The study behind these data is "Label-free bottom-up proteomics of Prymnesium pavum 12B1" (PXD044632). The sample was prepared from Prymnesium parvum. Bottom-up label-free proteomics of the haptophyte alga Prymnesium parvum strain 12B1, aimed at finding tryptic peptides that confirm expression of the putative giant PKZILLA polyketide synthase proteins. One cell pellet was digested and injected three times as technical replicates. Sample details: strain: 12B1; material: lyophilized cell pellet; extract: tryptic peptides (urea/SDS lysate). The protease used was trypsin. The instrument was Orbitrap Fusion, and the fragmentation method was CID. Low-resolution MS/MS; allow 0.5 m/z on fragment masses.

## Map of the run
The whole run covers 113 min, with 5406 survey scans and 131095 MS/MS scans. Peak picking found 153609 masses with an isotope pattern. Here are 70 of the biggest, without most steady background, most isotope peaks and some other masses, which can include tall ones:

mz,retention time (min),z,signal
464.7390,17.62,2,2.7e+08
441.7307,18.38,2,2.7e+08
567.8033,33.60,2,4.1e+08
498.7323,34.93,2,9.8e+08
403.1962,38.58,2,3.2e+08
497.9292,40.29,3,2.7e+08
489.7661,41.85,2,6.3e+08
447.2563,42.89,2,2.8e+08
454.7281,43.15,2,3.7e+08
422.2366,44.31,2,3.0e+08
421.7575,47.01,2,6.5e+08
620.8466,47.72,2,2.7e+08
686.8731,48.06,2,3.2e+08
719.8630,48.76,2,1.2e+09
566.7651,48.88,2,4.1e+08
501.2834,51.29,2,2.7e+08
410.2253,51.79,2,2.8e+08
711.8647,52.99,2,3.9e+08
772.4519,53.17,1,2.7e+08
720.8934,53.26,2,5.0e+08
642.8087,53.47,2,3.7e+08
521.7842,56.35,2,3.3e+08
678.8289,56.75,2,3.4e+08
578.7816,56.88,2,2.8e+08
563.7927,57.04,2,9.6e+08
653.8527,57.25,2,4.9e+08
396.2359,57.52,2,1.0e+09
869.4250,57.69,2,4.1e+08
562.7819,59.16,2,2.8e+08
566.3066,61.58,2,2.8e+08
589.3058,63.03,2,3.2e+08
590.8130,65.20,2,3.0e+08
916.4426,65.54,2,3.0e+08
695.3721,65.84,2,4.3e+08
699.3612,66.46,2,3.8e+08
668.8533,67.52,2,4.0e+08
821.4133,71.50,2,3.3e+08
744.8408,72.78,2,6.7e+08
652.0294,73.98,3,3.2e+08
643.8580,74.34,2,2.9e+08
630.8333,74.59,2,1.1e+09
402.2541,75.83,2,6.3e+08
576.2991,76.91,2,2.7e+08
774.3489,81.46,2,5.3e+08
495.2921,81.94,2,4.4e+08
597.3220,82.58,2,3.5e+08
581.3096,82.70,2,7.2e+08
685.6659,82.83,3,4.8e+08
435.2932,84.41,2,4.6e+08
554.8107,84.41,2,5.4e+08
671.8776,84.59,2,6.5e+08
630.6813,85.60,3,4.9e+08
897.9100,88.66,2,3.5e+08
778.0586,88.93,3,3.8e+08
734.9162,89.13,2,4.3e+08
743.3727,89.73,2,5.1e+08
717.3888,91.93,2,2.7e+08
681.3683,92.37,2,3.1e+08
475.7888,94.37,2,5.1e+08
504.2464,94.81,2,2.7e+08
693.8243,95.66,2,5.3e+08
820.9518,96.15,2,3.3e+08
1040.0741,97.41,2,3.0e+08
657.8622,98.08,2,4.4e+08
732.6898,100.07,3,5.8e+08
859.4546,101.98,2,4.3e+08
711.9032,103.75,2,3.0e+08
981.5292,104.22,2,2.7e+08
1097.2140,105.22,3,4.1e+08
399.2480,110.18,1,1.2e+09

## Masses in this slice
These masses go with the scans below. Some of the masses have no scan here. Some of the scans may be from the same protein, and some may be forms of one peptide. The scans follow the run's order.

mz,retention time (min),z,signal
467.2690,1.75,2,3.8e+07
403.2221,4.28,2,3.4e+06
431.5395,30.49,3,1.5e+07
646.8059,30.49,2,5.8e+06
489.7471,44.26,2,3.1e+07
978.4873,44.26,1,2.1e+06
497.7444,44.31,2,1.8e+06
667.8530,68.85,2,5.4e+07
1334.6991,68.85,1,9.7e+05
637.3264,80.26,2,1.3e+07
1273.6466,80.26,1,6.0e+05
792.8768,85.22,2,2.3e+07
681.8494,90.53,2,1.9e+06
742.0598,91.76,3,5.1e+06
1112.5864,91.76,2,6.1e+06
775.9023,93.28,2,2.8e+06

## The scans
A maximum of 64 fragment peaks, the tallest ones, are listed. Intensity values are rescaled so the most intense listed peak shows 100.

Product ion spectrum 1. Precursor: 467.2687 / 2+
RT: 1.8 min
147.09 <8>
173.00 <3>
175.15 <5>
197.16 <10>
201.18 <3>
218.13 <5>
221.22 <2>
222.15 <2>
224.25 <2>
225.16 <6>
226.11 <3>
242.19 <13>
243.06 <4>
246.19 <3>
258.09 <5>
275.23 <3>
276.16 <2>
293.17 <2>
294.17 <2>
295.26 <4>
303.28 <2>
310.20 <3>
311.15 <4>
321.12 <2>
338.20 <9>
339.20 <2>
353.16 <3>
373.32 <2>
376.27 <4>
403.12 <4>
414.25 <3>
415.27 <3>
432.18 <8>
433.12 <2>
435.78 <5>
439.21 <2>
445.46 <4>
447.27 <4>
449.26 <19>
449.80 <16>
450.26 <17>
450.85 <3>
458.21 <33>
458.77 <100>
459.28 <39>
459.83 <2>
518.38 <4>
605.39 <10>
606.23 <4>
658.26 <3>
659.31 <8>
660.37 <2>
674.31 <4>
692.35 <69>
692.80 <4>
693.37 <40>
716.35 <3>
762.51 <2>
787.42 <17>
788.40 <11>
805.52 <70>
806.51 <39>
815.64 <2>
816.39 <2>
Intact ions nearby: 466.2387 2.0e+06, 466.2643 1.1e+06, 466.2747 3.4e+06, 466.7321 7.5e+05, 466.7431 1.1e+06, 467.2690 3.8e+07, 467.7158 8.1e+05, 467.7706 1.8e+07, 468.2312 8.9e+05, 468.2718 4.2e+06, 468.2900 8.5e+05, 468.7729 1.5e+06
ID: KLSSAASAAK (very high, 99%)
From: Malate dehydrogenase (AB1Y20_012876, A0AB34IM00)
Fragment ions:
y1 147.09
y2-NH3 201.18
y2 218.13
b2-NH3 225.16
b2 242.19
b3-H2O 311.15
y4 376.27
y5 447.27
prec-H2O++ 458.21
y6 518.38
y7 605.39
y7 13C 606.23
y8-H2O 674.31
y8 692.35
b8 716.35
b9 787.42
y9 805.52
y9 13C 806.51

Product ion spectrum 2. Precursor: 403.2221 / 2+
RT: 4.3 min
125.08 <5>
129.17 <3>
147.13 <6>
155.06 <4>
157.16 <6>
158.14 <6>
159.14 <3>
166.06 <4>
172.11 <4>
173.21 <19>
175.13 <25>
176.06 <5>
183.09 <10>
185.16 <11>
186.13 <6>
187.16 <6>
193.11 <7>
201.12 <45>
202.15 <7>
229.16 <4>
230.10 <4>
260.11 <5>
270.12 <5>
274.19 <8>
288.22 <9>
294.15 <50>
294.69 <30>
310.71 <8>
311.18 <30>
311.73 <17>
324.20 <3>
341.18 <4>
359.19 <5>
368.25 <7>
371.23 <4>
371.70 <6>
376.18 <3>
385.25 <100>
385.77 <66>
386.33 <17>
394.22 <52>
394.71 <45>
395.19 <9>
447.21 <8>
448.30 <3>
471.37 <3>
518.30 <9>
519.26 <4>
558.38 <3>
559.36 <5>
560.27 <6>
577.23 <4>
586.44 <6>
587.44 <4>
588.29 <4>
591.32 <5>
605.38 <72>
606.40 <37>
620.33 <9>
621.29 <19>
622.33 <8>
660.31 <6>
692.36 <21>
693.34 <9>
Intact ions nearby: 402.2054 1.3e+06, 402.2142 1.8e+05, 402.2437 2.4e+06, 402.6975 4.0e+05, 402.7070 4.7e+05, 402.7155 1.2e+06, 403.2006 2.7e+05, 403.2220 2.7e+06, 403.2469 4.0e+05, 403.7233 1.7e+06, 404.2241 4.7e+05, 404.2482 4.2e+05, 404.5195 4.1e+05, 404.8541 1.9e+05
Against scan 1, the neutral mass is about 128.09 Da lighter. Recurring here: that scan's y1, y4, y5, y6, y7 and y8.
ID: LSSAASAAK (very high, 99%)
From: Malate dehydrogenase (AB1Y20_012876, A0AB34IM00)
Fragment ions:
y1 147.13
a2 173.21
b2-H2O 183.09
b2 201.12
b3-H2O 270.12
b3 288.22
b4-H2O 341.18
y4 376.18
prec-H2O++ 394.22
y5 447.21
y5 13C 448.30
y6 518.30
y6 13C 519.26
a7 560.27
y7 605.38
y7 13C 606.40
y8 692.36
y8 13C 693.34

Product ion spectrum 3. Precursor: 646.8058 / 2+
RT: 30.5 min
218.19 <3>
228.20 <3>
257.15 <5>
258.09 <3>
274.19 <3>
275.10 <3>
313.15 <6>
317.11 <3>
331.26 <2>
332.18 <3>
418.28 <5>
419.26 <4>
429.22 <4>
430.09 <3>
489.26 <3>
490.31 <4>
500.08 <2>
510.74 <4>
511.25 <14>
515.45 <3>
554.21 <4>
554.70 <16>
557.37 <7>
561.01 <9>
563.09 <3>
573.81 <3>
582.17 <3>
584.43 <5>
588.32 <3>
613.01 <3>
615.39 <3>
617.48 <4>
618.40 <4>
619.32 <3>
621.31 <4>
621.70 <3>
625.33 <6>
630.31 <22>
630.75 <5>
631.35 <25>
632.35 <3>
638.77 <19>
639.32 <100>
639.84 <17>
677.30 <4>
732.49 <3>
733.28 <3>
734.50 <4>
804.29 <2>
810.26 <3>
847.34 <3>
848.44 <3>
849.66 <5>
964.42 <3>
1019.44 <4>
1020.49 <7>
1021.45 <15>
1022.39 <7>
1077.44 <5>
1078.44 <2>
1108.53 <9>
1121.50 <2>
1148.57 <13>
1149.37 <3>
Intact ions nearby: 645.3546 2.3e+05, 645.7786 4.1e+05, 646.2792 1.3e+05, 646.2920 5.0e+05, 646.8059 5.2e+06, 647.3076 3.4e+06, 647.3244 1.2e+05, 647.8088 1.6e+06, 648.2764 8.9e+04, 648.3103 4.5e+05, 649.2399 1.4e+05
ID: WSGDDDKASLAK (high, 90%)
From: Stress-response A/B barrel domain-containing protein (AB1Y20_008995, A0AB34JZ42)
Fragment ions:
y2 218.19
b2 274.19
y5 489.26
b5 561.01
y6 617.48
prec-NH3++ 638.77
y7 732.49
b7 804.29
y10 1019.44

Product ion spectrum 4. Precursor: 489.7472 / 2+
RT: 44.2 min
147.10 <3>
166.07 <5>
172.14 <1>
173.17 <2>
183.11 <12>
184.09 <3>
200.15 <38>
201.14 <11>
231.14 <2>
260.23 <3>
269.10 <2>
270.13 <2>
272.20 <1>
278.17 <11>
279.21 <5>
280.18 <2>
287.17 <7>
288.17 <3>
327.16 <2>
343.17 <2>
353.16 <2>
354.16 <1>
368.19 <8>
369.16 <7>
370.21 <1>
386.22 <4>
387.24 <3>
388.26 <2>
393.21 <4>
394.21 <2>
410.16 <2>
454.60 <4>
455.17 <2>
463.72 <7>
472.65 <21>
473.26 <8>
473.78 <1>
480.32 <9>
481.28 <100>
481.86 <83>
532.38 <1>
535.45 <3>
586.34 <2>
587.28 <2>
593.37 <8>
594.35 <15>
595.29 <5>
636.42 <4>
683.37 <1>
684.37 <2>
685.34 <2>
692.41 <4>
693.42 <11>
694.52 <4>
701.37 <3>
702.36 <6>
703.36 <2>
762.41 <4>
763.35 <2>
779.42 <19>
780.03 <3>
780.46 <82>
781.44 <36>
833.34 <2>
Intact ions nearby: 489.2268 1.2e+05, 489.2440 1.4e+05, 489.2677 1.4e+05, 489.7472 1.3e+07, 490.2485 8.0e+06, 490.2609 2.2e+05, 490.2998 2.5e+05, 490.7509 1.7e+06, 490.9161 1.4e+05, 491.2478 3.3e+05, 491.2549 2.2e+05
ID: AQSVLSDMK (very high, 99%)
From: Stress-response A/B barrel domain-containing protein (AB1Y20_008995, A0AB34JZ42)
Fragment ions:
y1 147.10
b2-NH3 183.11
b2 200.15
y2-H2O 260.23
b3-NH3 270.13
y2 278.17
b3 287.17
b4-H2O 368.19
b4 386.22
y3 393.21
y4 480.32
b6 586.34
y5 593.37
b7-NH3 684.37
y6 692.41
b7 701.37
y7-NH3 762.41
y7-NH3 13C 763.35
y7 779.42

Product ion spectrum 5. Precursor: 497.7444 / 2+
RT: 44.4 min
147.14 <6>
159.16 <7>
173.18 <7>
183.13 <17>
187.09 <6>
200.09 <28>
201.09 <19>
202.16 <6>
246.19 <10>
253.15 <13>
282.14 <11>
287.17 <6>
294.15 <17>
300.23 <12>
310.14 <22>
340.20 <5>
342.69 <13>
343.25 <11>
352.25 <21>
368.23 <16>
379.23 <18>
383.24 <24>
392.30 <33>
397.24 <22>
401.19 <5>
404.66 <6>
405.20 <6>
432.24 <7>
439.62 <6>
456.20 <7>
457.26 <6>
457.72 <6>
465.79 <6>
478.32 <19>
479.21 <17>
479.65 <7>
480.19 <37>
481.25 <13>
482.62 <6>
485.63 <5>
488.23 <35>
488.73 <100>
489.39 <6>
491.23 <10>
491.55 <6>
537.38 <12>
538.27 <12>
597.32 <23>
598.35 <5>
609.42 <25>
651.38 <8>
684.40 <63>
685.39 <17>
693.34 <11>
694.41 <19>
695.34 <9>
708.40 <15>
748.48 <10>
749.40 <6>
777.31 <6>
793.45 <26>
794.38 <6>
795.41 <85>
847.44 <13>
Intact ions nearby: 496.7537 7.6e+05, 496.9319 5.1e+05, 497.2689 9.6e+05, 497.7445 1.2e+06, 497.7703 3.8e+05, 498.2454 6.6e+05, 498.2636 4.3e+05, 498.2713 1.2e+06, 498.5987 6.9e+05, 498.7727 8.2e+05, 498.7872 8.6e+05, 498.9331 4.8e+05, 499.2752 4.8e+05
Compared with scan 4, this peptide measures about 15.99 Da heavier. Recurring here: scan 4's b2, b3 and y1. Moved by the same mass: that scan's y2 to 294.15, y5 to 609.42, y6 to 708.40, y7 to 795.41.
ID: AQSVLSDM(+15.99)K (very high, 98%)
From: Stress-response A/B barrel domain-containing protein (AB1Y20_008995, A0AB34JZ42)
Fragment ions:
y1 147.14
b2-NH3 183.13
b2 200.09
b3 287.17
y2 294.15
b4-H2O 368.23
prec-H2O++ 488.73
y5 609.42
y6 708.40
y7-H2O 777.31
y7 795.41

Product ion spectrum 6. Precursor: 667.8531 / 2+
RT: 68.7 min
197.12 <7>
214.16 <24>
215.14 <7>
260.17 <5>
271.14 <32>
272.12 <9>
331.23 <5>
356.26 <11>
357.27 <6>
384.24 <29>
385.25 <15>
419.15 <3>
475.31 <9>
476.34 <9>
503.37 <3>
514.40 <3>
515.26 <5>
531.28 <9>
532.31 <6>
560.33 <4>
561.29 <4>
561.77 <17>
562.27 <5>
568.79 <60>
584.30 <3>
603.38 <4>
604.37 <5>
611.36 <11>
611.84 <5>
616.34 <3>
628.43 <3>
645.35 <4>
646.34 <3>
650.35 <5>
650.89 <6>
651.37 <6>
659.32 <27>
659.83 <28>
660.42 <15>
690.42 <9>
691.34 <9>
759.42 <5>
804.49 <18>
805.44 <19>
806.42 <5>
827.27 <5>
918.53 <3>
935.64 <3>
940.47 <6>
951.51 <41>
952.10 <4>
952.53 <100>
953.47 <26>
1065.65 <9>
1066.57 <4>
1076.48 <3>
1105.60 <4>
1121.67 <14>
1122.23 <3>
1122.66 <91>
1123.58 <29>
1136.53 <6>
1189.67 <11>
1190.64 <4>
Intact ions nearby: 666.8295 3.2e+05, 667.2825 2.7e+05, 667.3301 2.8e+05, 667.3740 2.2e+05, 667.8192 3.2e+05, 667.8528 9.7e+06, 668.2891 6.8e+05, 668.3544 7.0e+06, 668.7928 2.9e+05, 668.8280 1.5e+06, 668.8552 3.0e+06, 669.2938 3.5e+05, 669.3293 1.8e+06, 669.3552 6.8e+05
ID: NVGIFNSQGSALK (very high, 99%)
From: Malate dehydrogenase (AB1Y20_012876, A0AB34IM00)
Fragment ions:
b2-NH3 197.12
b2 214.16
y2 260.17
b3 271.14
y3 331.23
a4 356.26
b4 384.24
y5 475.31
y9++ 476.34
a5 503.37
b5-NH3 514.40
b5 531.28
y11++ 561.29
y6 603.38
b6-NH3 628.43
b6 645.35
prec-NH3++ 659.83
y7 690.42
y8 804.49
y9 951.51
y11 1121.67

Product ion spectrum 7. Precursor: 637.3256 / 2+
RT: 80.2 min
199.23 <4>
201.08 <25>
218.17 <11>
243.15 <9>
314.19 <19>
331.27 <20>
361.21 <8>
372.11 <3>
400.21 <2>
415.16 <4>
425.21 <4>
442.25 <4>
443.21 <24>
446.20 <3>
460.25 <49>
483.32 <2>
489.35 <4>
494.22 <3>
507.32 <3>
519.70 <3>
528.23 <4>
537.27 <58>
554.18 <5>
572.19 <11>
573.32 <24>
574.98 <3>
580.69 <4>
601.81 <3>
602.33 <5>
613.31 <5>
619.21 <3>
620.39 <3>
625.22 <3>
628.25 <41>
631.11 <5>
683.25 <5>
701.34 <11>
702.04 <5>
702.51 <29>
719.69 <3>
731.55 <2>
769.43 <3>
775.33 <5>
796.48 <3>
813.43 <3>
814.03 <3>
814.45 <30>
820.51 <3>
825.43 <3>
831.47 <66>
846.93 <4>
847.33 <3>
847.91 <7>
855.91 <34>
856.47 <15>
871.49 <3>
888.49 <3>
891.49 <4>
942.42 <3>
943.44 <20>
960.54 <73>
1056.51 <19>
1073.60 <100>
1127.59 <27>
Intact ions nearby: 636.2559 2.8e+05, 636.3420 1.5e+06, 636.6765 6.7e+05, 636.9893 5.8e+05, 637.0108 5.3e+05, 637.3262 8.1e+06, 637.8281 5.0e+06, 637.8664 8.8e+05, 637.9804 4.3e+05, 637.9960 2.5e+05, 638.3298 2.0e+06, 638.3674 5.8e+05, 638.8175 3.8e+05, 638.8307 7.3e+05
ID: AELEEELELAK (very high, 99%)
From: Malate dehydrogenase (AB1Y20_012876, A0AB34IM00)
Fragment ions:
b2 201.08
y2 218.17
b3 314.19
y3 331.27
a4 415.16
b4-H2O 425.21
y4-H2O 442.25
b4 443.21
y4 460.25
y9++ 537.27
b5-H2O 554.18
b5 572.19
y5 573.32
y10++ 601.81
prec-H2O++ 628.25
b6-H2O 683.25
b6 701.34
y6 702.51
b7-H2O 796.48
y7-H2O 813.43
b7 814.45
y7 831.47
y8-H2O 942.42
b8 943.44
y8 960.54
b9 1056.51
y9 1073.60
b10 1127.59

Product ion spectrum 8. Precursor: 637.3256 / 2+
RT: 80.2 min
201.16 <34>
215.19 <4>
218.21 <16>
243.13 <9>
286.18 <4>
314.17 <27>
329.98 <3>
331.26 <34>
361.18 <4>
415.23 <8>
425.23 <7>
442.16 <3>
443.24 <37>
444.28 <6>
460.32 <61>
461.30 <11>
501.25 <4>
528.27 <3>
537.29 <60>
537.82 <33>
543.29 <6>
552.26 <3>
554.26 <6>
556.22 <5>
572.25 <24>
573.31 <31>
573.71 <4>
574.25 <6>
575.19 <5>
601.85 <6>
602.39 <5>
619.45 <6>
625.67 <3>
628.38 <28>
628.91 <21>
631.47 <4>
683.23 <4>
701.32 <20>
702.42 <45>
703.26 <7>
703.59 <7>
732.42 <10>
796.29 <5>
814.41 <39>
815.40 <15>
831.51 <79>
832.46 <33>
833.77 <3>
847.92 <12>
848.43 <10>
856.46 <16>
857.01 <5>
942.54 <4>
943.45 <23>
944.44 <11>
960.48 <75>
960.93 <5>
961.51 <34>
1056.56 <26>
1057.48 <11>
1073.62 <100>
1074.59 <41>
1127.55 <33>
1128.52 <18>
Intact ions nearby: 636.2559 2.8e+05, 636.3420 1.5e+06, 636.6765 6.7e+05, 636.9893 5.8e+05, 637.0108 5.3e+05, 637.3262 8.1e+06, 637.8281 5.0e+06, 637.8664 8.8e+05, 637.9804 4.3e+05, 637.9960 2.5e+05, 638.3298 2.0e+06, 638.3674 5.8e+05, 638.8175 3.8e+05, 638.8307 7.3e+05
Same precursor as scan 7 and at about the same time. Recurring here: that scan's y4, y5, y6, y7, y8, y9, y9++ and y10++.
ID: AELEEELELAK (very high, 99%)
From: Malate dehydrogenase (AB1Y20_012876, A0AB34IM00)
Fragment ions:
b2 201.16
y2 218.21
a3 286.18
b3 314.17
y3 331.26
a4 415.23
b4-H2O 425.23
b4 443.24
b4 13C 444.28
y4 460.32
y4 13C 461.30
y9++ 537.29
b5-H2O 554.26
b5 572.25
y5 573.31
y10++ 601.85
prec-H2O++ 628.38
b6-H2O 683.23
b6 701.32
y6 702.42
y6 13C 703.26
b7-H2O 796.29
b7 814.41
b7 13C 815.40
y7 831.51
y7 13C 832.46
y8-H2O 942.54
b8 943.45
b8 13C 944.44
y8 960.48
b9 1056.56
b9 13C 1057.48
y9 1073.62
y9 13C 1074.59
b10 1127.55
b10 13C 1128.52

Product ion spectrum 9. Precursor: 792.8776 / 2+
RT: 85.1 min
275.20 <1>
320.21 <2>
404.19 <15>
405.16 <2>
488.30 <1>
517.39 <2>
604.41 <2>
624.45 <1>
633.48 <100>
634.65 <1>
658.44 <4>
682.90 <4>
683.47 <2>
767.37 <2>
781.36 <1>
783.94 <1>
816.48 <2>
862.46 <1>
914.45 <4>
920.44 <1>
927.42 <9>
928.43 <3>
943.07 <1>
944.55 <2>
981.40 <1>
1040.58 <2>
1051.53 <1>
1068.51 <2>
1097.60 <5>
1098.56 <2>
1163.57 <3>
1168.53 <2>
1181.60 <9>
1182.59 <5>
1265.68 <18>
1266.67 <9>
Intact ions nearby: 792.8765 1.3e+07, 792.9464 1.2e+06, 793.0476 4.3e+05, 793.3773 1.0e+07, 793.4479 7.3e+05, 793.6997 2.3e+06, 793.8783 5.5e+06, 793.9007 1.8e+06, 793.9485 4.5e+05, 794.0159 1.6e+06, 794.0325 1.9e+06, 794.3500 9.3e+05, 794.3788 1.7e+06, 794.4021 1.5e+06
ID: YGVPAGIC(+57.02)YSLPC(+57.02)K (very high, 99%)
From: Malate dehydrogenase (AB1Y20_012876, A0AB34IM00)
Fragment ions:
b3 320.21
y3 404.19
y3 13C 405.16
b5 488.30
y5 604.41
y11++ 633.48
b7 658.44
y12++ 682.90
y7 927.42
y7 13C 928.43
b10 1068.51
y9 1097.60
y9 13C 1098.56
b11-H2O 1163.57
b11 1181.60
b11 13C 1182.59
y11 1265.68
y11 13C 1266.67

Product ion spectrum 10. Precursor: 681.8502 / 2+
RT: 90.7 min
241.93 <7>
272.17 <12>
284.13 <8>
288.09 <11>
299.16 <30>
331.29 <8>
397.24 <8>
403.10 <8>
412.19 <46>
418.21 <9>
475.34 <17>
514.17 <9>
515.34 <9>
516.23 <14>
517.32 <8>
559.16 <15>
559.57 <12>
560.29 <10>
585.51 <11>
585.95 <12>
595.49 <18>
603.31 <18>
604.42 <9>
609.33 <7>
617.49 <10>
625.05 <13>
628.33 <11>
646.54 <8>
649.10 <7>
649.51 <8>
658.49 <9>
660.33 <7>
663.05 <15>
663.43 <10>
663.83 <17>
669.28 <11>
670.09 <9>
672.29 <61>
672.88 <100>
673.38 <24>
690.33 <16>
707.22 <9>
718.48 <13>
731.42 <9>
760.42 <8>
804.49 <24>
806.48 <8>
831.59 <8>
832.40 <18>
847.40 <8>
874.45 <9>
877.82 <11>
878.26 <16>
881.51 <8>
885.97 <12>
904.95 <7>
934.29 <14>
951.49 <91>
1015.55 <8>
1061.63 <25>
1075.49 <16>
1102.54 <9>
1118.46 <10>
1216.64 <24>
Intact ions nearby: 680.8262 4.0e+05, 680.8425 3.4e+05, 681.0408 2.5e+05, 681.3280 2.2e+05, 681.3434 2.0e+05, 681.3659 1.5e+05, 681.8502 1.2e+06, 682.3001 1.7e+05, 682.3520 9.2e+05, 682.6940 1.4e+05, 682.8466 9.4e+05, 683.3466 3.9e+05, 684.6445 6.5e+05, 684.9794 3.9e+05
Compared with scan 6, this peptide measures about 27.99 Da heavier. Shared peaks include scan 6's y3, y5, y6, y7, y8 and y9. Moved by the same mass: that scan's b3 to 299.16, b4 to 412.19, b5 to 559.16.
ID: (+27.99)-NVGIFNSQGSALK (high, 90%)
From: Malate dehydrogenase (AB1Y20_012876, A0AB34IM00)
Fragment ions:
b3 299.16
y3 331.29
b4 412.19
y4 418.21
y5 475.34
b5 559.16
y6 603.31
y6 13C 604.42
prec-H2O++ 672.88
y7 690.33
b7 760.42
y8 804.49
y9 951.49
b10-NH3 1015.55
a11 1075.49
b12 1216.64

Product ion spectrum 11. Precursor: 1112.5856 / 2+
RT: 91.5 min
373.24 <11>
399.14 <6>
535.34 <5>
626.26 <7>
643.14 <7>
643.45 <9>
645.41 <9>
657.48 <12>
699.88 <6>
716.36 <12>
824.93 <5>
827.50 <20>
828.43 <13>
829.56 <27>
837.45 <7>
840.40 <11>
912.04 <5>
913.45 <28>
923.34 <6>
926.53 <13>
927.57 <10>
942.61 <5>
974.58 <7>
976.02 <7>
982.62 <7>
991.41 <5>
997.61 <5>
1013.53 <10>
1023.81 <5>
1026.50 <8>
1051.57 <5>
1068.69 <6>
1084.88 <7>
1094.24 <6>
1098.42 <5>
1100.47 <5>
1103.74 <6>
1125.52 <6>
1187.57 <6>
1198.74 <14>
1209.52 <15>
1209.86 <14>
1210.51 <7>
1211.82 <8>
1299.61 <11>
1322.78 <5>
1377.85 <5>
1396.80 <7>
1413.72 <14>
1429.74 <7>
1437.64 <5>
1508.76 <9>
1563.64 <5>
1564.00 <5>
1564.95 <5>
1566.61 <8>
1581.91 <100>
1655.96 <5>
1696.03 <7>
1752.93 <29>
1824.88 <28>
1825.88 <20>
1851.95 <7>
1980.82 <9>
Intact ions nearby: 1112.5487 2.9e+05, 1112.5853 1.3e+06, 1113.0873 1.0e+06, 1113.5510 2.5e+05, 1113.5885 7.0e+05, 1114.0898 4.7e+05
ID: C(+57.02)LVVGNPANTNAAILASASGVPK (very high, 99%)
From: Malate dehydrogenase (AB1Y20_012876, A0AB34IM00)
Fragment ions:
b3 373.24
b6-NH3 626.26
b6 643.45
y7 645.41
y8 716.36
y9 829.56
y20++ 926.53
y10 942.61
y21++ 976.02
y11 1013.53
b10 1026.50
prec-H2O++ 1103.74
y13 1198.74
b12 1211.82
y14 1299.61
b14-H2O 1377.85
y15-NH3 1396.80
y15 1413.72
b15 1508.76
y17-H2O 1564.00
y17 1581.91
y18 1696.03
y19 1752.93
b19 1824.88
b19 13C 1825.88
y20 1851.95
b21 1980.82

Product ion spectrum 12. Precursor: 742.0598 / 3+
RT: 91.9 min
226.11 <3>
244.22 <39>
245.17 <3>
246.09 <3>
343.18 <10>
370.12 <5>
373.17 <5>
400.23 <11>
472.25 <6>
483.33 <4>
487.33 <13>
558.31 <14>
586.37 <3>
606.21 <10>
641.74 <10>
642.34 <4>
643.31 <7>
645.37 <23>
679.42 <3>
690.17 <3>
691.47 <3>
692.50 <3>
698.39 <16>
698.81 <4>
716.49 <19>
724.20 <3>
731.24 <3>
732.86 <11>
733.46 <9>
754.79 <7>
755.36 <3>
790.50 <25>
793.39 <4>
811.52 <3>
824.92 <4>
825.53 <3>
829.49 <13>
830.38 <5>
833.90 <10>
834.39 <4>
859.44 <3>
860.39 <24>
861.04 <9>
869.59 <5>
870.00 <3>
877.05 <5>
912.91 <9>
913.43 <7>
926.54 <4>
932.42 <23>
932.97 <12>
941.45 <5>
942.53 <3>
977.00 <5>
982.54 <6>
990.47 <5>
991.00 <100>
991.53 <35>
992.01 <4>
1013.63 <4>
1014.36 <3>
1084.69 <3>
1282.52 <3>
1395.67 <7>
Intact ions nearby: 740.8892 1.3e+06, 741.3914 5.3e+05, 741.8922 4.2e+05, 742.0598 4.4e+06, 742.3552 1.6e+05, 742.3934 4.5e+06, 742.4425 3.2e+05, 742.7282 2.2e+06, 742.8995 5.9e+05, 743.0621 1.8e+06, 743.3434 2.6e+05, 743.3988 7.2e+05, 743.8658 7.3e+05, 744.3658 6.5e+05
The same neutral mass as scan 11, at another charge and at about the same time. Recurring here: that scan's b3, b6, y7, y8, y9, y11 and y20++.
ID: C(+57.02)LVVGNPANTNAAILASASGVPK (very high, 99%)
From: Malate dehydrogenase (AB1Y20_012876, A0AB34IM00)
Fragment ions:
y2-H2O 226.11
y2 244.22
y3 343.18
b3 373.17
y4 400.23
b4 472.25
y5 487.33
y6 558.31
b12++ 606.21
b6 643.31
y7 645.37
b14++ or y8-H2O 698.39
y8 716.49
b16++ 790.50
b8-H2O 793.39
b17-H2O++ 824.92
y9 829.49
y9 13C 830.38
b17++ 833.90
b18-H2O++ 860.39
b18++ 869.59
y19++ 877.05
b19++ 912.91
y20++ 926.54
b20-H2O++ 932.42
b20++ 941.45
b21++ 991.00
y11 1013.63
y12 1084.69
b13 1282.52
b14 1395.67

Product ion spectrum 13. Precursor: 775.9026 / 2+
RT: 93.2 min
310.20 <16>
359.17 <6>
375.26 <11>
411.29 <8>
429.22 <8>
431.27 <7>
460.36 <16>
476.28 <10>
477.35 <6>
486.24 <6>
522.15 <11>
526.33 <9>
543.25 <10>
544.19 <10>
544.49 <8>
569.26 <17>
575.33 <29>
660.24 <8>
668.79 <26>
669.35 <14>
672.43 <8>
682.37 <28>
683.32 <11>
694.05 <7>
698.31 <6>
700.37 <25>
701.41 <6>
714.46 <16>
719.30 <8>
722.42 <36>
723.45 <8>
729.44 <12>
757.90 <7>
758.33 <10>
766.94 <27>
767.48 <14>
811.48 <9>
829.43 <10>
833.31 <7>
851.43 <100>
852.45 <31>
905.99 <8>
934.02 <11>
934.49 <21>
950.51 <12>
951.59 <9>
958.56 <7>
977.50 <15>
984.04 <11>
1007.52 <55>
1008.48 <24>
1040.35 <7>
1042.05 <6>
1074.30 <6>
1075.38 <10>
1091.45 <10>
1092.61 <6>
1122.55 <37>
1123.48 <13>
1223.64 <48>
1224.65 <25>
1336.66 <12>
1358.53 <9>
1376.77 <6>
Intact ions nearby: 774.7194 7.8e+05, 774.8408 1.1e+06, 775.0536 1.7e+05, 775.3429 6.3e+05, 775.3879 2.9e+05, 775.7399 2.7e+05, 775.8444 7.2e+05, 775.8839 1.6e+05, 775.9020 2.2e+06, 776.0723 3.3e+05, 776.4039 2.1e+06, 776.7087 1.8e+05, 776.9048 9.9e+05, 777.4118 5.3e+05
ID: ITITDGVEFDTIAR (very high, 99%)
From: Stress-response A/B barrel domain-containing protein (AB1Y20_008995, A0AB34JZ42)
Fragment ions:
b3-H2O 310.20
y3 359.17
b4-H2O 411.29
b4 429.22
y4 460.36
b5-H2O 526.33
y5 575.33
y12++ 668.79
a7 672.43
b7-H2O 682.37
b7-H2O 13C 683.32
b7 700.37
b7 13C 701.41
y13++ 719.30
y6 722.42
y6 13C 723.45
prec-H2O++ 766.94
b8-H2O 811.48
b8 829.43
y7-H2O 833.31
y7 851.43
y7 13C 852.45
y8 950.51
y8 13C 951.59
b9-H2O 958.56
y9 1007.52
y9 13C 1008.48
b10 1091.45
b10 13C 1092.61
y10 1122.55
y10 13C 1123.48
y11 1223.64
y11 13C 1224.65
y12 1336.66
b13 1376.77

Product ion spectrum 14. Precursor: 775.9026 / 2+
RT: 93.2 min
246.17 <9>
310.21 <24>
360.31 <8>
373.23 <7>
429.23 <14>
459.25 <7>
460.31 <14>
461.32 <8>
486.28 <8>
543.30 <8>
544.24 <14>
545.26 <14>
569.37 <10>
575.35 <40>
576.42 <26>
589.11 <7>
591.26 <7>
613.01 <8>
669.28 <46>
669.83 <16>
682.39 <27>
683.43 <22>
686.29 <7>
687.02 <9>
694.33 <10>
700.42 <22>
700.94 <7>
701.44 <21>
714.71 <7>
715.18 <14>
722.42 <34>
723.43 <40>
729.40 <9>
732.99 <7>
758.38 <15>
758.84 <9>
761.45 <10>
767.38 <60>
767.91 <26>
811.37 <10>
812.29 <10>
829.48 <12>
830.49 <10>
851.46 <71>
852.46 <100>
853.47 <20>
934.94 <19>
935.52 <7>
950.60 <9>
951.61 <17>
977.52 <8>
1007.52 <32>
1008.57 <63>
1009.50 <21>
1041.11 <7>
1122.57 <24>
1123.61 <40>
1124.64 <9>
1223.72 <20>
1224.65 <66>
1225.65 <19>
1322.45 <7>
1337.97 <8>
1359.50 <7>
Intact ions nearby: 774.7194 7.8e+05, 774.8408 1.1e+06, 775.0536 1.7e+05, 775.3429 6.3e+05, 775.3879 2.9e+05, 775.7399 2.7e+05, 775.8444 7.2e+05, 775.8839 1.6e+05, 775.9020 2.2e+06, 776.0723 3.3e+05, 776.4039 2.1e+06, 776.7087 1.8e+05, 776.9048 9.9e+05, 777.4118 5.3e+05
The same precursor as scan 13 and at about the same time. The peaks in common include that scan's y5, y6, y7, y8, y9, y10, y11 and y12++.
ID: ITITDGVEFDTIAR (very high, 99%)
From: Stress-response A/B barrel domain-containing protein (AB1Y20_008995, A0AB34JZ42)
Fragment ions:
y2 246.17
b3-H2O 310.21
b4 429.23
y4 460.31
b5 544.24
y5 575.35
y12++ 669.28
b7-H2O 682.39
b7 700.42
y6 722.42
prec-H2O++ 767.38
b8-H2O 811.37
b8 829.48
y7 851.46
y8 950.60
y9 1007.52
y10 1122.57
y11 1223.72

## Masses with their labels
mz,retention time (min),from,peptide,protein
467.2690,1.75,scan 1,KLSSAASAAK,Malate dehydrogenase (A0AB34IM00)
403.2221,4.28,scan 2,LSSAASAAK,Malate dehydrogenase (A0AB34IM00)
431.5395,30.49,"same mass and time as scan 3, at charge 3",WSGDDDKASLAK,Stress-response A/B barrel domain-containing protein (A0AB34JZ42)
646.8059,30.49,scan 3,WSGDDDKASLAK,Stress-response A/B barrel domain-containing protein (A0AB34JZ42)
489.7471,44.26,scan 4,AQSVLSDMK,Stress-response A/B barrel domain-containing protein (A0AB34JZ42)
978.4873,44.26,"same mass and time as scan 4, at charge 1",AQSVLSDMK,Stress-response A/B barrel domain-containing protein (A0AB34JZ42)
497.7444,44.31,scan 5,AQSVLSDM(+15.99)K,Stress-response A/B barrel domain-containing protein (A0AB34JZ42)
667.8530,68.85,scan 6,NVGIFNSQGSALK,Malate dehydrogenase (A0AB34IM00)
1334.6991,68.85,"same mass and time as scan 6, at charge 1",NVGIFNSQGSALK,Malate dehydrogenase (A0AB34IM00)
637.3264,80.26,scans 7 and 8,AELEEELELAK,Malate dehydrogenase (A0AB34IM00)
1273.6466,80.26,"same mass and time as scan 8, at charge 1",AELEEELELAK,Malate dehydrogenase (A0AB34IM00)
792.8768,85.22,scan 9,YGVPAGIC(+57.02)YSLPC(+57.02)K,Malate dehydrogenase (A0AB34IM00)
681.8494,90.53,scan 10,(+27.99)-NVGIFNSQGSALK,Malate dehydrogenase (A0AB34IM00)
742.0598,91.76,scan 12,C(+57.02)LVVGNPANTNAAILASASGVPK,Malate dehydrogenase (A0AB34IM00)
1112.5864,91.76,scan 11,C(+57.02)LVVGNPANTNAAILASASGVPK,Malate dehydrogenase (A0AB34IM00)
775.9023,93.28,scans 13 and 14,ITITDGVEFDTIAR,Stress-response A/B barrel domain-containing protein (A0AB34JZ42)

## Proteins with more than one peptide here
- Scans 1, 2, 6, 7, 8, 9, 10, 11 and 12: 6 peptides of Malate dehydrogenase (AB1Y20_012876, A0AB34IM00). These scans cover residues 107-119, 127-149, 234-243, 272-285 and 312-322 of its 325 residues.
- Scans 3, 4, 5, 13 and 14: 3 peptides of Stress-response A/B barrel domain-containing protein (AB1Y20_008995, A0AB34JZ42). These scans cover residues 37-50 and 56-76 of its 148 residues.